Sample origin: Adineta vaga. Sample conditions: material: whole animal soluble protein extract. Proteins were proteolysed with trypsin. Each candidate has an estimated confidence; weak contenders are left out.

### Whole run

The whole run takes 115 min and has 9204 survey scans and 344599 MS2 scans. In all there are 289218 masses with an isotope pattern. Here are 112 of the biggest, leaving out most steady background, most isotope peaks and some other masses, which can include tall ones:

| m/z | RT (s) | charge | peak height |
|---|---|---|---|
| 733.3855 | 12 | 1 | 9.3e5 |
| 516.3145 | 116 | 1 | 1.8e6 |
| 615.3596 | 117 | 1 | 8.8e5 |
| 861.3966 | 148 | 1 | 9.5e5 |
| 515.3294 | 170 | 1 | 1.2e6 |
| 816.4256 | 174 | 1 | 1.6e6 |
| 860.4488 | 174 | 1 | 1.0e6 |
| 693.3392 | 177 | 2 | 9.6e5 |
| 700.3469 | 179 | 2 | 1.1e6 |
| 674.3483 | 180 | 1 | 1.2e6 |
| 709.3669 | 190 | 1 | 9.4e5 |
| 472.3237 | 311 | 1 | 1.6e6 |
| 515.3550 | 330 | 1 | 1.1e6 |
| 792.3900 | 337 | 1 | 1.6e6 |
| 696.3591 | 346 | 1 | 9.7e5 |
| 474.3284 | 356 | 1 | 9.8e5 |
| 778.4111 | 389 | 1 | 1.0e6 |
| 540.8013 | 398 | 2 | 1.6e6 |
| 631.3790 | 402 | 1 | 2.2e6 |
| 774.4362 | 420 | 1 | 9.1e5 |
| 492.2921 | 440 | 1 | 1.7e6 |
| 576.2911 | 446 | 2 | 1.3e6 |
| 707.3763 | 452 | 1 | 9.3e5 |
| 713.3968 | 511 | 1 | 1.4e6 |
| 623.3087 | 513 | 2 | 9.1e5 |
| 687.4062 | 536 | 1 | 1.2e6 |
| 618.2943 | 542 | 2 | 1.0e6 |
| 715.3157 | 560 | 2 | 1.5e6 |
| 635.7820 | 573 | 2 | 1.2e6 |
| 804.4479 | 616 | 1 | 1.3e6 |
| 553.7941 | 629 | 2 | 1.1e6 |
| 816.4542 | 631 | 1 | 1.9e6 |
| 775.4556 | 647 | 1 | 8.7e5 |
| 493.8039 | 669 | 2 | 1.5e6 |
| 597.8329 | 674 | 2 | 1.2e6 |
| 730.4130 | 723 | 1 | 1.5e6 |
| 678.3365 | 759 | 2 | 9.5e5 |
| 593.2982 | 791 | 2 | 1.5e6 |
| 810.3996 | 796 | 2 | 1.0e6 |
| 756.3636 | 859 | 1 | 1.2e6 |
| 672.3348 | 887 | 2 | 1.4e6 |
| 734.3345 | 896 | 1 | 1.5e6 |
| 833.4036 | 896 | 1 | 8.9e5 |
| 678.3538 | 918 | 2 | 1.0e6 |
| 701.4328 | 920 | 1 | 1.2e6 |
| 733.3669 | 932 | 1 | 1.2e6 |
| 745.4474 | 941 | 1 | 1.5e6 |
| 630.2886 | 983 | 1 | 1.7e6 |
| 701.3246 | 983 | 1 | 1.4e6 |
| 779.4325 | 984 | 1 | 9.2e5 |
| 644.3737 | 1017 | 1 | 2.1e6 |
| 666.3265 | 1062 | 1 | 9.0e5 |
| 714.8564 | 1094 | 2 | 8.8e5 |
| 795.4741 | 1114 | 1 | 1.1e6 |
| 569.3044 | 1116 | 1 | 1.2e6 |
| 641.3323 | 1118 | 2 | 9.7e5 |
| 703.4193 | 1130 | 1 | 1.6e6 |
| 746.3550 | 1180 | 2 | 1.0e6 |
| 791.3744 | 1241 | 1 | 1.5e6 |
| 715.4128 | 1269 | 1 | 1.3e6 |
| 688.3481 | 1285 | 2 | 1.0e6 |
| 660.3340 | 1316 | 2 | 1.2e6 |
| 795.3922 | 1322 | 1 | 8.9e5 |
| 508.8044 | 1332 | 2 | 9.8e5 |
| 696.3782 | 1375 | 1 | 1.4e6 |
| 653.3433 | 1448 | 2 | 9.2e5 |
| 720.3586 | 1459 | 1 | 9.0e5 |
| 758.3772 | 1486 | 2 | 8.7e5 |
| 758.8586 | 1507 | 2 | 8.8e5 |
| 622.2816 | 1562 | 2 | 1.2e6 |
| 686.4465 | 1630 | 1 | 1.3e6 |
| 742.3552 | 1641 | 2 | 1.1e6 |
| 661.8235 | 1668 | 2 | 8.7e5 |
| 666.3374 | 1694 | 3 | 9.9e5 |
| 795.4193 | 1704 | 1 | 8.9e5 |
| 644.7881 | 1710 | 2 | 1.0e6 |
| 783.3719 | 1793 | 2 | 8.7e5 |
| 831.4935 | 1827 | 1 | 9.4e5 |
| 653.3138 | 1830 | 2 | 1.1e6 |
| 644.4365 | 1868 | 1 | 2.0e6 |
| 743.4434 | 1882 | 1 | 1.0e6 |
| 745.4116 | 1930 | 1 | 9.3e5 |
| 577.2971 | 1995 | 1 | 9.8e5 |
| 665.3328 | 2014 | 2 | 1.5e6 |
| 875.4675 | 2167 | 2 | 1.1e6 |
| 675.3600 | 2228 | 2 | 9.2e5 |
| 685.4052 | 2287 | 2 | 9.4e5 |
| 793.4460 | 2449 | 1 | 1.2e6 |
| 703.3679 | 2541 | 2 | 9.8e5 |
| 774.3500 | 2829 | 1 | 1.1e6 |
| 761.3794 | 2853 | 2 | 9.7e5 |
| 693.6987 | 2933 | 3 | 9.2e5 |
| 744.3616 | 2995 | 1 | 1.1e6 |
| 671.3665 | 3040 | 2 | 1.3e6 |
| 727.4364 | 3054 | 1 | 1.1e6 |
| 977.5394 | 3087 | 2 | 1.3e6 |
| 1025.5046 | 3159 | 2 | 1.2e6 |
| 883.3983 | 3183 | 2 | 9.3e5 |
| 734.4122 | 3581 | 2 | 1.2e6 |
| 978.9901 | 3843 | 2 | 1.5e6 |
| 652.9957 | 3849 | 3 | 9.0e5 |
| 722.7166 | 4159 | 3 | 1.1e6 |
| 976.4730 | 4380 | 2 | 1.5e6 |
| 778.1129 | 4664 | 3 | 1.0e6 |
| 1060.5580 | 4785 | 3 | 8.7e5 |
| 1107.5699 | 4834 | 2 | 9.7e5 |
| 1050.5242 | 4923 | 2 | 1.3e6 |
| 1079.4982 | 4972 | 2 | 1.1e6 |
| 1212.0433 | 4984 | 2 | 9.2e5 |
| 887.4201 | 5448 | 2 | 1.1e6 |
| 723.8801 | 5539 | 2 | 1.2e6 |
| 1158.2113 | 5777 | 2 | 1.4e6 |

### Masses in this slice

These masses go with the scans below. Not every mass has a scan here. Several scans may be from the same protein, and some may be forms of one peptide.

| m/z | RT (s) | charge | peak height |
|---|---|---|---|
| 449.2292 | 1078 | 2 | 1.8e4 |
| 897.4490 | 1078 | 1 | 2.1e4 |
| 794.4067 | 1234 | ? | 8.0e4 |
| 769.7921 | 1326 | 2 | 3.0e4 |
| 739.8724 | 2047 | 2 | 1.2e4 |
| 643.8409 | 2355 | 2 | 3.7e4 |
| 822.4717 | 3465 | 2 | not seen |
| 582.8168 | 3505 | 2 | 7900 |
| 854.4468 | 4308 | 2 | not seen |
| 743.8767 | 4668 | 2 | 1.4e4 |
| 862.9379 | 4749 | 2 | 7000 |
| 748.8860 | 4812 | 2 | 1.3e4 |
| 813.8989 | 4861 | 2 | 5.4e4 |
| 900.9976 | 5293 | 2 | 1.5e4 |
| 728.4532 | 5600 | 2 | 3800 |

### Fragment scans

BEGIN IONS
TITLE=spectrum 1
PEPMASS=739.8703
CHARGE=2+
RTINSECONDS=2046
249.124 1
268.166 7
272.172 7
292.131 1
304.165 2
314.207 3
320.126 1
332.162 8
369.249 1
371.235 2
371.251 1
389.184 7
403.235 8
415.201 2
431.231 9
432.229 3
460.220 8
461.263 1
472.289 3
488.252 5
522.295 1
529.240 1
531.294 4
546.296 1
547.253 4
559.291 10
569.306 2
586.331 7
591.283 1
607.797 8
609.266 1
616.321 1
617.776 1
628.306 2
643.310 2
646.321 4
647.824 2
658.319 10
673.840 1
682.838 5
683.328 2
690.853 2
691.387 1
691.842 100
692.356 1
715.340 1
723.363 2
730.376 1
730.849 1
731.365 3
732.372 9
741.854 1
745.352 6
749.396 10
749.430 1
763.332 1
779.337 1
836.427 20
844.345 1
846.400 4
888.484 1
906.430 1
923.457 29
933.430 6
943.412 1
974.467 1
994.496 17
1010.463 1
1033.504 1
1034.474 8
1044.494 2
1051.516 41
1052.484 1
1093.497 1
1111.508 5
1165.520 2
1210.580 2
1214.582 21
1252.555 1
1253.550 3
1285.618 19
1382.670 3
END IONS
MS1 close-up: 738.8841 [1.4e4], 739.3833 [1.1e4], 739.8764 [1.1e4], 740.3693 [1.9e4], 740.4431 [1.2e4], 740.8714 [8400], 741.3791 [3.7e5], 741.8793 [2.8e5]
Peptide call: LLSMTSTSPEQER (confidence 90%)
Peak identities:
304.17  y2
314.21  b3
415.20  y3-NH3
546.30  b5
617.78  y11-H2O++
658.32  y5
683.33  y12++
745.35  y6
846.40  y7
933.43  y8
1034.47  y9
1165.52  y10
1252.56  y11

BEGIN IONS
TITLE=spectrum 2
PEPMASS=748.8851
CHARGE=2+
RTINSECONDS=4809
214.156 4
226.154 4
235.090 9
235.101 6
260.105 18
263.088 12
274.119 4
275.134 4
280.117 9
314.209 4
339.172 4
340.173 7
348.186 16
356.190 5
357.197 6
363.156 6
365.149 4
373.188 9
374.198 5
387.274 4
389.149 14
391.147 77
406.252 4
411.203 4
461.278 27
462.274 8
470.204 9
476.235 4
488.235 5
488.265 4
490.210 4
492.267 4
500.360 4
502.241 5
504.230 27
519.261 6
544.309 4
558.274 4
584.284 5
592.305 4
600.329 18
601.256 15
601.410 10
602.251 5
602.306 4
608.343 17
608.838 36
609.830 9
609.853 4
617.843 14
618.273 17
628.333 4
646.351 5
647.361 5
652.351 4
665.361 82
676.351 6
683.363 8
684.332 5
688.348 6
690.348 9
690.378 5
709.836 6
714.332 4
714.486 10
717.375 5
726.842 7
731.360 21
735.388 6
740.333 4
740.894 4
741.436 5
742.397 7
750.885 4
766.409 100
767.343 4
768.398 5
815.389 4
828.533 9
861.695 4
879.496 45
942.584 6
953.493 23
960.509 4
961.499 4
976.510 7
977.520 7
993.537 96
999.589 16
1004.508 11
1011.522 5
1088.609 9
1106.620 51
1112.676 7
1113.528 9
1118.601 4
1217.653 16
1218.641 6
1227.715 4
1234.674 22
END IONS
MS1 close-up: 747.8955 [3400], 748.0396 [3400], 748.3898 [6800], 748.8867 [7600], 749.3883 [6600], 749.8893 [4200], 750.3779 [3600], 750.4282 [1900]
Peptide call: MMQINLTGFLGGSK (confidence 99%)
Peak identities:
235.09  a2
260.11  int(MQ)
263.09  b2
348.19  y4
356.19  int(QIN)
373.19  int(MQI)
391.15  b3
476.24  a4
488.27  y10-H2O++
504.23  b4
608.34  y6
608.84  y12-H2O++
617.84  y12++
618.27  b5
665.36  y7
683.36  y13++
714.33  b6-NH3
731.36  b6
766.41  y8
879.50  y9
976.51  y10-NH3
977.52  y10-NH3 isotope
993.54  y10
1088.61  y11-H2O
1106.62  y11
1217.65  y12-NH3
1234.67  y12

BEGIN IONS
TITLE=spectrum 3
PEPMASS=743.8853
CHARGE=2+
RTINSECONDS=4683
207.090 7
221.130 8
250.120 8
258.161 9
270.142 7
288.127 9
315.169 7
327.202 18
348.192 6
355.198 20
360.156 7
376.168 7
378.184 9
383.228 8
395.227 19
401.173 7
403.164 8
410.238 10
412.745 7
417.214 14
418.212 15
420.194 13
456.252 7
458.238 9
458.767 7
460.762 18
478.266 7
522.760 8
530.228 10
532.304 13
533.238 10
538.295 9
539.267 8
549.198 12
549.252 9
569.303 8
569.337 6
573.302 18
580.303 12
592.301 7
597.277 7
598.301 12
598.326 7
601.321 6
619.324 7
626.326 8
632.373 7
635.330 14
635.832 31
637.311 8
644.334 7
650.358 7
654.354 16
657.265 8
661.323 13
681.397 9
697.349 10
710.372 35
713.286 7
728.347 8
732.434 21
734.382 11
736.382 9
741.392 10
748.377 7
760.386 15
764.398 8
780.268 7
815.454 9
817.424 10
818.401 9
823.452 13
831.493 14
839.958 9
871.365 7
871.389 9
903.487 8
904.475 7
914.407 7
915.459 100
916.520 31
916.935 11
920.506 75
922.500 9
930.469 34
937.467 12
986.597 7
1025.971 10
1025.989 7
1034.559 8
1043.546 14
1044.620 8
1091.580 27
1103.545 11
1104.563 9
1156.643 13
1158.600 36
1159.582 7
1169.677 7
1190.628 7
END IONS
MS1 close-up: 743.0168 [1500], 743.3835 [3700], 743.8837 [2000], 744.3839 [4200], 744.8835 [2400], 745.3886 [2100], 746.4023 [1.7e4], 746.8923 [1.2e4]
Peptide call: FTFGNPILSDTFK (confidence 98%)
Peak identities:
221.13  a2
378.18  b3-H2O
395.23  y3
460.76  y8++
549.25  b5-H2O
597.28  y5
710.37  y6
823.45  y7
903.49  y8-NH3
920.51  y8
1034.56  y9
1091.58  y10

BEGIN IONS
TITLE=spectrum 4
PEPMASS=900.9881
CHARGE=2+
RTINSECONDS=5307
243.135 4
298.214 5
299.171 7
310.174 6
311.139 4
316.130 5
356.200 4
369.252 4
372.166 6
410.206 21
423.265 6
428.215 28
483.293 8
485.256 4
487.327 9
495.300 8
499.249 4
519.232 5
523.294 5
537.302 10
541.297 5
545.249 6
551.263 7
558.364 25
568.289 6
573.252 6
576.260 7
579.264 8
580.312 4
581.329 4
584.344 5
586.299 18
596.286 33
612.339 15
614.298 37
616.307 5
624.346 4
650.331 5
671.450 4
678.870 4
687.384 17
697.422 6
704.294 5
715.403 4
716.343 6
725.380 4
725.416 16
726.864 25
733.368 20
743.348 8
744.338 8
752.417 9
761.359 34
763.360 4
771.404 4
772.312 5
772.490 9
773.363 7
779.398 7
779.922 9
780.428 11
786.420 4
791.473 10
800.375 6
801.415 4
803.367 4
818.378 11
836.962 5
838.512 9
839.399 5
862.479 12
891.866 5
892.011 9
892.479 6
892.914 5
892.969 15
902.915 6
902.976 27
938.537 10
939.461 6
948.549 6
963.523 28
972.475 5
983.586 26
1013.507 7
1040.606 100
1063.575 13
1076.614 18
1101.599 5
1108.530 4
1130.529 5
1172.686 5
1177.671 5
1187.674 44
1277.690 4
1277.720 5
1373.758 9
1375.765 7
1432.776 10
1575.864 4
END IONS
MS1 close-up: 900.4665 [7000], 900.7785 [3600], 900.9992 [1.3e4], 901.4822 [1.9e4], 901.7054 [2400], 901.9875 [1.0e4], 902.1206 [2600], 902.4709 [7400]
Peptide call: EIGQWFGPNTIAQVLK (confidence 99%)
Peak identities:
243.14  b2
299.17  int(IGQ)
372.17  int(GQW)
410.21  b4-H2O
428.22  b4
483.29  y9-H2O++
487.33  y4
519.23  int(GQWF)
558.36  y5
586.30  a5
596.29  b5-H2O
614.30  b5
671.45  y6
678.87  y12-NH3++
687.38  y12++
733.37  a6
743.35  b6-H2O
744.34  b6-NH3
761.36  b6
771.40  y14-NH3++
772.49  y7
779.92  y14++
780.43  y14++ isotope
800.38  b7-H2O
818.38  b7
892.48  precursor-NH3++
983.59  y9
1040.61  y10
1130.53  b10
1187.67  y11
1373.76  y12
Another precursor seems to contribute: ILAAGGEILTFDQLALR, charge 2, m/z 901.01; its peaks: b3 298.21, b4 369.25, b7 612.34, b8 725.42, y7 862.48, y8 963.52, y9 1076.61, y12 1375.77, y13 1432.78

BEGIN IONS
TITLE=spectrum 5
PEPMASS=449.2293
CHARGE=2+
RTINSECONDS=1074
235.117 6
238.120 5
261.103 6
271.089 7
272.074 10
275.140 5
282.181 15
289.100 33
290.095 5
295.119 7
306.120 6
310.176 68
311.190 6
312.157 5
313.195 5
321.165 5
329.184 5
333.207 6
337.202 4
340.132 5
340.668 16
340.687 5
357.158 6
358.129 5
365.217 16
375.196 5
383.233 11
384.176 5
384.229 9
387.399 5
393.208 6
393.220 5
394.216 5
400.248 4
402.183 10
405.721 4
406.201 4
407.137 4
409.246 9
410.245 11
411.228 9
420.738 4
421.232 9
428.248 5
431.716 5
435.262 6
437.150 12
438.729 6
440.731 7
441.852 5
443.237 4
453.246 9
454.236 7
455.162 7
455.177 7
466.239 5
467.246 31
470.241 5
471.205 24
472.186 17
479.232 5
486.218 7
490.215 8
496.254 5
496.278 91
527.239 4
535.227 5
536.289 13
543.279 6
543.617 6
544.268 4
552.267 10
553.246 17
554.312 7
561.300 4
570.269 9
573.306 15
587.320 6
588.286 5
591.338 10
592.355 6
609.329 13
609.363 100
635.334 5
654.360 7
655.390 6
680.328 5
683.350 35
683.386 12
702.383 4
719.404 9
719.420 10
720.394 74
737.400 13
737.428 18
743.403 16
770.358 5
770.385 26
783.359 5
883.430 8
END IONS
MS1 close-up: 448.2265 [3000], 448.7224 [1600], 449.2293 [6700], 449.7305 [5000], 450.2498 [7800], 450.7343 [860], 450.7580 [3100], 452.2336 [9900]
Peptide call: C[Carbamidomethyl]QISVYK (confidence 98%)
Peak identities:
261.10  a2
271.09  b2-H2O
272.07  b2-NH3
289.10  b2
310.18  y2
329.18  int(QIS)
384.18  b3-H2O
402.18  b3
409.25  y3
471.21  b4-H2O
472.19  b4-NH3
496.28  y4
570.27  b5-H2O
588.29  b5
609.36  y5
719.40  y6-H2O
720.39  y6-NH3
737.43  y6

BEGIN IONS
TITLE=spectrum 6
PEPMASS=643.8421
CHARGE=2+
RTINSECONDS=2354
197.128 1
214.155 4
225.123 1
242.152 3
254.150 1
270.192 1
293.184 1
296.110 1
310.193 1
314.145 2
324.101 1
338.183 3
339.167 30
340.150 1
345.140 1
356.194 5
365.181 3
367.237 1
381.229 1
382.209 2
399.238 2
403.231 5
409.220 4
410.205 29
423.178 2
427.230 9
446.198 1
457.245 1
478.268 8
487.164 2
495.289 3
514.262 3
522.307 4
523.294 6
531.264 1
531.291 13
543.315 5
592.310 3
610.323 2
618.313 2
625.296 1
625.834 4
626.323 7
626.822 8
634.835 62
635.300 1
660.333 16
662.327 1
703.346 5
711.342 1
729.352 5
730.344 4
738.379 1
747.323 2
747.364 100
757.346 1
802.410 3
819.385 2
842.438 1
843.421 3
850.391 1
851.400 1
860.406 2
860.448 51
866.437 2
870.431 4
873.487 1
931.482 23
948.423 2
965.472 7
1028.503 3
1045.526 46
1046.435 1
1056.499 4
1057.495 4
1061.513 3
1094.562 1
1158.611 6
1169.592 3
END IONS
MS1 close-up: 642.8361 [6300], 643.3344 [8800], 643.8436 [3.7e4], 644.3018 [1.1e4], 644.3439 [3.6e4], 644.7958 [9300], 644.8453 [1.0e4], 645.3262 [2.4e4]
Peptide call: QNALLSEQIDR (confidence 99%)
Peak identities:
214.16  int(QI-CO)
242.15  int(QI)
314.15  b3
345.14  int(SEQ)
365.18  y6-H2O++
399.24  a4
403.23  y3
409.22  b4-H2O
410.21  b4-NH3
427.23  b4
478.27  y8-H2O++
514.26  y4-NH3
522.31  b5-H2O
523.29  b5-NH3
531.29  y4
610.32  b6-NH3
634.84  precursor-H2O++
660.33  y5
729.35  y6-H2O
730.34  y6-NH3
738.38  b7-H2O
747.36  y6
842.44  y7-H2O
843.42  y7-NH3
860.45  y7
866.44  b8-H2O
1158.61  y10
Another precursor seems to contribute: YC[Carbamidomethyl]YVC[Carbamidomethyl]PDIAK, charge 2, m/z 644.79; its peaks: b2 324.10, b3 487.16, y5 543.32, y6 703.35, y7 802.41, y8 965.47

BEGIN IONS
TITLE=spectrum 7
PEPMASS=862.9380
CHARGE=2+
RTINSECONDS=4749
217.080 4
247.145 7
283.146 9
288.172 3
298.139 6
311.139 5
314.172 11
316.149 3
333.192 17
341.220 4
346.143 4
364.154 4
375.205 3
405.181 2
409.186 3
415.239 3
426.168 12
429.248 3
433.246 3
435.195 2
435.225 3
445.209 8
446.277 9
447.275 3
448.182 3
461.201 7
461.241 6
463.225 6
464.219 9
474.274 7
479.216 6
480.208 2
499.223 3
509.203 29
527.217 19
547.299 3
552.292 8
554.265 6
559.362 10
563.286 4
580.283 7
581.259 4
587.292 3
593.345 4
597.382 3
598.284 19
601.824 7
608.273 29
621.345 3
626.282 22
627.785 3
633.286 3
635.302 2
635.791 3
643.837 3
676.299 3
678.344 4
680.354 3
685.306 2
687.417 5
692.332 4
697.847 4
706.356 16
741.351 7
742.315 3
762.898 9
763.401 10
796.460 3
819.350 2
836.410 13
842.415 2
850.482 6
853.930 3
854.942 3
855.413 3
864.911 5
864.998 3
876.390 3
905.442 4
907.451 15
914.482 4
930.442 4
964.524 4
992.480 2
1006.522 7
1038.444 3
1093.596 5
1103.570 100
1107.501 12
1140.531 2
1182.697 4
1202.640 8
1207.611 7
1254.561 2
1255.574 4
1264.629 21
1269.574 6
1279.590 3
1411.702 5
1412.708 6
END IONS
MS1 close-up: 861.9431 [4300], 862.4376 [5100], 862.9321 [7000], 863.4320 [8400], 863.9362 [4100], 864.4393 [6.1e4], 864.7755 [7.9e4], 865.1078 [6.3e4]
Peptide call: EALFGDQNYQLIWK (confidence 99%)
Peak identities:
314.17  b3
333.19  y2
429.25  y3-NH3
433.25  a4
446.28  y3
461.24  b4
559.36  y4
633.29  b6
687.42  y5
697.85  y11-NH3++
706.36  y11++
762.90  y12++
763.40  y12++ isotope
850.48  y6
853.93  precursor-H2O++
964.52  y7
1038.44  b9
1207.61  y9
1264.63  y10
1279.59  b11
1411.70  y11
1412.71  y11 isotope

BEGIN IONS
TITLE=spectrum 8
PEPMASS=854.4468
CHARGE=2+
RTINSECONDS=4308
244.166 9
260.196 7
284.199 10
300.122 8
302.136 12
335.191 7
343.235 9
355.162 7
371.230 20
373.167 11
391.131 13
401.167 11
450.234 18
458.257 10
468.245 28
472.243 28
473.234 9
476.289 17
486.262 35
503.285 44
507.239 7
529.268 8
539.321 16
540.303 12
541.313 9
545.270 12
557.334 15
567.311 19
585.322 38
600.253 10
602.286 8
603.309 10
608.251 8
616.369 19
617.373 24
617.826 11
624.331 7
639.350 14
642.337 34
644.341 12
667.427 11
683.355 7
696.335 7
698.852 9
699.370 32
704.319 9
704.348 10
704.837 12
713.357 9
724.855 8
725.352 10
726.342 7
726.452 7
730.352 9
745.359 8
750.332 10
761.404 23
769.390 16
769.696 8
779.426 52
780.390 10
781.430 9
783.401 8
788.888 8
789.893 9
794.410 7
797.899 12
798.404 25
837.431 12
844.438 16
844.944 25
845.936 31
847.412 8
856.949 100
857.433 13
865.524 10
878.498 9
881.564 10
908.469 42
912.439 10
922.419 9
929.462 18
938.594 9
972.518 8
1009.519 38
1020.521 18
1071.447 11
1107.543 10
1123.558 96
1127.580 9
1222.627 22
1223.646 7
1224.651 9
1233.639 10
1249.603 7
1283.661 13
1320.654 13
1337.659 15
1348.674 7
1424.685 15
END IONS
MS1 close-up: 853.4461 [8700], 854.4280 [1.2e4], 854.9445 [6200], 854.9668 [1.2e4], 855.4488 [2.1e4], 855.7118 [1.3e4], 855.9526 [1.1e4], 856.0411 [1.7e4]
Peptide call: LGLSDVNTEYIDQLK (confidence 99%)
Peak identities:
260.20  y2
284.20  b3
302.14  int(SDV)
343.24  a4
371.23  b4
458.26  a5
468.25  b5-H2O
486.26  b5
503.29  y4
567.31  b6-H2O
585.32  b6
603.31  y10-NH3++
616.37  y5
699.37  b7
704.35  y12-NH3++
761.40  y6-H2O
769.39  y13++
779.43  y6
783.40  b8-NH3
788.89  y14-H2O++
797.90  y14++
845.94  precursor-NH3++
908.47  y7
912.44  b9-NH3
929.46  b9
1009.52  y8
1123.56  y9
1222.63  y10
1320.65  b12
1337.66  y11
1424.69  y12
Another precursor seems to contribute: KLFSPEEISSMVLTK, charge 2, m/z 854.96; its peaks: b4 476.29, y8 878.50, y11 1233.64, b12 1348.67

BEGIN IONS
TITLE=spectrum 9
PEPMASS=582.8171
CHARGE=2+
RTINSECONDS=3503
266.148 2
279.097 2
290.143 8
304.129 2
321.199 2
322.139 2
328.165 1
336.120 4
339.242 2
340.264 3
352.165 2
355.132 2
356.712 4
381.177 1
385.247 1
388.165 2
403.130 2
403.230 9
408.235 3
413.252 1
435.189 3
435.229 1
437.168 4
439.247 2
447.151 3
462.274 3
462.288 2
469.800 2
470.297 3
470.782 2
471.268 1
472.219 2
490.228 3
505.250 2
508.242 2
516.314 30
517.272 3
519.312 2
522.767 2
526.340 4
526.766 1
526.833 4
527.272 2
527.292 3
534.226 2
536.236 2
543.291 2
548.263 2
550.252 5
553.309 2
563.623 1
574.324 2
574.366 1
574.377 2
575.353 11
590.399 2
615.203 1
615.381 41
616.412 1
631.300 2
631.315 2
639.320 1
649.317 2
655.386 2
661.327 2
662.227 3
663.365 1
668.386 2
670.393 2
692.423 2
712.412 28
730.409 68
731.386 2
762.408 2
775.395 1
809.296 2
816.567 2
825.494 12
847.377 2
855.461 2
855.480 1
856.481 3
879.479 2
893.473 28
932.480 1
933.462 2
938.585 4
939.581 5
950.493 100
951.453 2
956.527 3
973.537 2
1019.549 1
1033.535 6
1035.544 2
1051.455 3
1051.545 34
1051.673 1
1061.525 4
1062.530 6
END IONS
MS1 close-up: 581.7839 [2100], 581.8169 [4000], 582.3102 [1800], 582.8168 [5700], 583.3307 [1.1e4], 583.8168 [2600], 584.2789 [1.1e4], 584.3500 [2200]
Peptide call: no reliable match

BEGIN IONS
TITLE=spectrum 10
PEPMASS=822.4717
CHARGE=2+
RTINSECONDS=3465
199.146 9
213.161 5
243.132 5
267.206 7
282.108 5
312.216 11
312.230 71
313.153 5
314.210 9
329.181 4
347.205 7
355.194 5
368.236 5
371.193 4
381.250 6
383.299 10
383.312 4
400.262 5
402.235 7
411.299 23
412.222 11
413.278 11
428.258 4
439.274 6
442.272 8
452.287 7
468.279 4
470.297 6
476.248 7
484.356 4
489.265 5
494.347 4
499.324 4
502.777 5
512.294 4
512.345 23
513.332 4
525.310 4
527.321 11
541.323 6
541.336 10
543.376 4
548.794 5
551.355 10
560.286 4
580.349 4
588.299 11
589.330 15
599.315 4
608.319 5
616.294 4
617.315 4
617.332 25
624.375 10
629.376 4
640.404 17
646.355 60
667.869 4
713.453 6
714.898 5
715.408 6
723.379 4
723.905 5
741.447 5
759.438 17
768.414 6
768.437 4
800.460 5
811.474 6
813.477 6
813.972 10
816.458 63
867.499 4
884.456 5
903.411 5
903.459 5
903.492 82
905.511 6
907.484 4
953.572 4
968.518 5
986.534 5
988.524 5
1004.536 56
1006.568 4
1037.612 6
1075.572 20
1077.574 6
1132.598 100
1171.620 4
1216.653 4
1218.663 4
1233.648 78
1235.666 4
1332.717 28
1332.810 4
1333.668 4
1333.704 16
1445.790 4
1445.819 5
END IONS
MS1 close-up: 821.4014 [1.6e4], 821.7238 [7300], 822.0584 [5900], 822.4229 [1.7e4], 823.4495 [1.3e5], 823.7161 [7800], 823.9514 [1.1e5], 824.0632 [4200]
Peptide call: LVVITGGTSGIGIETAR (confidence 75%)
Peak identities:
199.15  int(VV)
213.16  b2
312.23  b3
314.21  int(VIT)
329.18  int(ITGG)
347.21  y3
413.28  int(VVIT)
476.25  y4
502.78  y10++
589.33  y5
640.40  b7
646.36  y6
713.45  a8
741.45  b8
759.44  y7
813.48  precursor-H2O++
813.97  precursor-H2O++ isotope
816.46  y8
867.50  b10-H2O
903.49  y9
986.53  y10-H2O
1004.54  y10
1037.61  b12-H2O
1332.72  y14

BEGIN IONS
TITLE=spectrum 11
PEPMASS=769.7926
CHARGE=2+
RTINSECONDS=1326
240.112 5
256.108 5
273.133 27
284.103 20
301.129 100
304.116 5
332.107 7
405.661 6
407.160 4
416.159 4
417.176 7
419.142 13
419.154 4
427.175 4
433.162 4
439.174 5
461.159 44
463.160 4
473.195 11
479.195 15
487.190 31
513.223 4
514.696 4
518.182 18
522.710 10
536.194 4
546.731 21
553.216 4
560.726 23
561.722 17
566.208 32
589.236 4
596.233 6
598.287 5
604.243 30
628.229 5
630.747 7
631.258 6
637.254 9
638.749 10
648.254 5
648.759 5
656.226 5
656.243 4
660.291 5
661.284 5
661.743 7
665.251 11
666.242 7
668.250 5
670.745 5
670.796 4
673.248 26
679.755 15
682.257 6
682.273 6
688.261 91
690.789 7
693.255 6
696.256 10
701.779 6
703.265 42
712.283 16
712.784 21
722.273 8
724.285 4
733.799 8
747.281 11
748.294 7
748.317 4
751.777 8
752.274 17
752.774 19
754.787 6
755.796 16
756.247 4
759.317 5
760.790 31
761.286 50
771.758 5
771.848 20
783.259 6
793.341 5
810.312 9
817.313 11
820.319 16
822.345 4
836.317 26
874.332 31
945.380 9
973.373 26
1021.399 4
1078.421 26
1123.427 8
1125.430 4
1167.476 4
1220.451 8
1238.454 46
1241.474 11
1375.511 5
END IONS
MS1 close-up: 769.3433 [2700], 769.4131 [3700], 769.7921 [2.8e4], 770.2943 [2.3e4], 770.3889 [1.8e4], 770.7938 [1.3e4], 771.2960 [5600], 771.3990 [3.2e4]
Peptide call: no peptide assigned

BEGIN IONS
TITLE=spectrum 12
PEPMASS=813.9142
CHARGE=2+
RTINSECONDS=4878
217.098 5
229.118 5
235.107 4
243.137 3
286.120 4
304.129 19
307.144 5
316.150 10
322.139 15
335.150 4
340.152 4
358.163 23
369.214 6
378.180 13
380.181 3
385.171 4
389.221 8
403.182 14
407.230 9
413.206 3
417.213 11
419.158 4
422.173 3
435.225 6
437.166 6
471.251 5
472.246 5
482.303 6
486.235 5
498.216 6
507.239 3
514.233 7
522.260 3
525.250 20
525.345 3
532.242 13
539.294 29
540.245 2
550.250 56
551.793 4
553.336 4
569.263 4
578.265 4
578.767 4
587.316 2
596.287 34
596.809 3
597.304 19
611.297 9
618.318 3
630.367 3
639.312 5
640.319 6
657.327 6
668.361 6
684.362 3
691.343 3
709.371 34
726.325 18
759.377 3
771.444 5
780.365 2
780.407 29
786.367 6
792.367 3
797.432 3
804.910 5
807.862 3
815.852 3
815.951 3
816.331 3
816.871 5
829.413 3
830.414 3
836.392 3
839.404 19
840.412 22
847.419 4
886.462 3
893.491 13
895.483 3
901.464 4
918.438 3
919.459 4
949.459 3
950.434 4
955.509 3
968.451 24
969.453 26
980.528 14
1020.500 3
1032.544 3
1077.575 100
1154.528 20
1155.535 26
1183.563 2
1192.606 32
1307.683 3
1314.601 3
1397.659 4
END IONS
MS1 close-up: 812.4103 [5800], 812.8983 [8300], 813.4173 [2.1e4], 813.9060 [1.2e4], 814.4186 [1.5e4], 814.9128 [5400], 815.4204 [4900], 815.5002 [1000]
Peptide call: FSSLDPSLALAFAC[Carbamidomethyl]K (confidence 99%)
Peak identities:
217.10  b2-H2O
235.11  b2
304.13  b3-H2O
307.14  y2
316.15  int(SLD)
322.14  b3
369.21  int(PSLA)
378.18  y3
403.18  int(SSLD)
407.23  a4
413.21  int(SLDP)
417.21  b4-H2O
435.23  b4
507.24  y4-H2O
522.26  a5
525.25  y4
532.24  b5-H2O
539.29  y10++
550.25  b5
553.34  int(PSLALA)
596.29  y5
596.81  y11++
709.37  y6
780.41  y7
804.91  precursor-H2O++
829.41  b8-H2O
830.41  b8-H2O isotope
847.42  b8
893.49  y8
980.53  y9
1077.58  y10
1192.61  y11
Another precursor seems to contribute: EVEIWEIDLYC[Carbamidomethyl]R, charge 2, m/z 812.89; its peaks: b2 229.12, y2 335.15, b3 358.16, y3 498.22, y4 611.30, b5 657.33, y5 726.33, b6 786.37, y6 839.40, y7 968.45, y8 1154.53

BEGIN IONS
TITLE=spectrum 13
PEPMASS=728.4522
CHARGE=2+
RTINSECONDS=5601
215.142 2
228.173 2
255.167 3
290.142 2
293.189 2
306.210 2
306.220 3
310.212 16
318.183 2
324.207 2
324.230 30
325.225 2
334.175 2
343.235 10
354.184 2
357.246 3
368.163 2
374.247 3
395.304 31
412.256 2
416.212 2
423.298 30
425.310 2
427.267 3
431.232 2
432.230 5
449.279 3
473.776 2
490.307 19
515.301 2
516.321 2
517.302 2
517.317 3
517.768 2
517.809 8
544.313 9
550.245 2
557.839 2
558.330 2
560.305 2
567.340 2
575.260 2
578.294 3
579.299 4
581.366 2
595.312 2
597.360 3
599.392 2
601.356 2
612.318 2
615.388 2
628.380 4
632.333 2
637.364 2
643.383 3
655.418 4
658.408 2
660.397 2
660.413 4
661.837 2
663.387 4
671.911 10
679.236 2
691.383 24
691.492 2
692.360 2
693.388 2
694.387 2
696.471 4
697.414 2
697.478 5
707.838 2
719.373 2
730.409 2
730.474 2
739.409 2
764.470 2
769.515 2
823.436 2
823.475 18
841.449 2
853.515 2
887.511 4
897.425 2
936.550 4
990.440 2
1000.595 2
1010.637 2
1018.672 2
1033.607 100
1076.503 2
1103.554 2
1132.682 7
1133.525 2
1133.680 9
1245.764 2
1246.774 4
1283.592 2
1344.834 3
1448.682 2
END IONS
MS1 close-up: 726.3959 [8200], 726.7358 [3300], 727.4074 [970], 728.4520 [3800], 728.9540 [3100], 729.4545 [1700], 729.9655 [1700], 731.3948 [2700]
Peptide call: LPLVPIYGIFPVK (confidence 99%)
Peak identities:
228.17  y2-H2O
306.22  b3-H2O
310.21  int(PLV)
318.18  int(GIF)
324.23  b3
325.23  y3-H2O
334.18  int(IYG)
343.24  y3
395.30  a4
423.30  b4
431.23  int(PIYG)
490.31  y4
517.30  y9++
544.31  int(PIYGI)
558.33  y10-NH3++
643.38  y6-NH3
660.41  y6
671.91  y12++
691.38  int(PIYGIF)
823.48  y7
853.52  b8
936.55  y8
1033.61  y9
1132.68  y10
1133.68  y10 isotope
1245.76  y11

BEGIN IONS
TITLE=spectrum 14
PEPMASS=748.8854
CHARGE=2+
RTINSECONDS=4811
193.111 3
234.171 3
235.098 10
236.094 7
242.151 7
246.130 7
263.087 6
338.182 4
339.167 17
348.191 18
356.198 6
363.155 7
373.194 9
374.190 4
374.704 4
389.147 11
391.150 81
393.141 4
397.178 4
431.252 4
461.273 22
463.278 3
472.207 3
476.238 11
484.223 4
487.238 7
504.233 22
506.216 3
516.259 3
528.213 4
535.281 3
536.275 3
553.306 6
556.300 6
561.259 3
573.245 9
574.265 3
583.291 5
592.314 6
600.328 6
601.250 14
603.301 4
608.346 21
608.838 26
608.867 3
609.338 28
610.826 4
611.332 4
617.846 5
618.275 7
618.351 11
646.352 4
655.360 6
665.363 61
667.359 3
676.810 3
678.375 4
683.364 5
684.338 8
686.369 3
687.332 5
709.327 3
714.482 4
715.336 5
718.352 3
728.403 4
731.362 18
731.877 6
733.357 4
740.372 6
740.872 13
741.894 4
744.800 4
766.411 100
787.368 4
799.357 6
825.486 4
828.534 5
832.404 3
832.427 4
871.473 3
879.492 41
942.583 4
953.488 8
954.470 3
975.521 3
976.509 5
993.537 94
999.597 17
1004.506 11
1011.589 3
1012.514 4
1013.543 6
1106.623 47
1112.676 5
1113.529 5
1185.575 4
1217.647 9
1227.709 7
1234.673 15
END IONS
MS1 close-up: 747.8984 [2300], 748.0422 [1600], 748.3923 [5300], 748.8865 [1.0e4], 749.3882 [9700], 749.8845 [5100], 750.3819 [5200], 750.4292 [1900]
Same precursor as scan 2 and at about the same time. Recurring here: scan 2's y7, y8, y9, y10, y11, y12, y12++ and y13++.
Peptide call: MMQINLTGFLGGSK (confidence 99%)
Peak identities:
242.15  int(QI)
263.09  b2
348.19  y4
363.16  a3
373.19  int(MQI)
374.70  y8-H2O++
391.15  b3
431.25  y9-H2O++
461.27  y5
476.24  a4
487.24  int(MQIN)
504.23  b4
601.25  b5-NH3
608.35  y6
608.84  y12-H2O++
609.34  y12-NH3++
617.85  y12++
618.28  b5
665.36  y7
683.36  y13++
731.36  b6
740.37  precursor-NH3++
766.41  y8
832.40  b7
879.49  y9
975.52  y10-H2O
976.51  y10-NH3
993.54  y10
1106.62  y11
1217.65  y12-NH3
1234.67  y12

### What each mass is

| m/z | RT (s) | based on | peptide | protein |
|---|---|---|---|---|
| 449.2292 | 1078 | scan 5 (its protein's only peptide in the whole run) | C[Carbamidomethyl]QISVYK | Uncharacterized protein (A0A815NRS3) (rests on one peptide) |
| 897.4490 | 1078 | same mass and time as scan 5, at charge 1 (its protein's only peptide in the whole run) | C[Carbamidomethyl]QISVYK | Uncharacterized protein (A0A815NRS3) (rests on one peptide) |
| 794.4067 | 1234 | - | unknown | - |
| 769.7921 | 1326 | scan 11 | unknown | - |
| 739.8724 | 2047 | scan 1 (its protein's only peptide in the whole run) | LLSMTSTSPEQER | DNA damage-binding protein 1 (A0A813VUB5) (rests on one peptide) |
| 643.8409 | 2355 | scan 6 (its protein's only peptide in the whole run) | QNALLSEQIDR | Uncharacterized protein (A0A814VL42) (rests on one peptide) |
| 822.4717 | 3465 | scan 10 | LVVITGGTSGIGIETAR (uncertain) | - |
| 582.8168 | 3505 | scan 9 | unknown | - |
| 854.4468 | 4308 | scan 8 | LGLSDVNTEYIDQLK | Cysteine protease (A0A814P041) |
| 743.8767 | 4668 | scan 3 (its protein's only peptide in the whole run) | FTFGNPILSDTFK | Nephrocystin-3 (A0A816DJ49) (rests on one peptide) |
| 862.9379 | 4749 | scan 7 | EALFGDQNYQLIWK | Phospholipid/glycerol acyltransferase domain-containing protein (A0A814FJ85) |
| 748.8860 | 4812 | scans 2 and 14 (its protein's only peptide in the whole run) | MMQINLTGFLGGSK | PWI domain-containing protein (A0A813XQJ2) (rests on one peptide) |
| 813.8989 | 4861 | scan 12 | FSSLDPSLALAFAC[Carbamidomethyl]K | Cysteine protease (A0A814P041) |
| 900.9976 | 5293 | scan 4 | EIGQWFGPNTIAQVLK | Cysteine protease (A0A814P041) |
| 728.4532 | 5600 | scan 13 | LPLVPIYGIFPVK | Phospholipid/glycerol acyltransferase domain-containing protein (A0A814FJ85) |

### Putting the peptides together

- Scans 4, 8 and 12: 3 peptides of Cysteine protease (EDS130_LOCUS19967, A0A814P041, Adineta ricciae). These scans cover residues 144-159, 220-234 and 298-312 of its 366 residues.
- Scans 7 and 13: 2 peptides of Phospholipid/glycerol acyltransferase domain-containing protein (EDS130_LOCUS13892, A0A814FJ85, Adineta ricciae). These scans cover residues 190-203 and 250-262 of its 319 residues.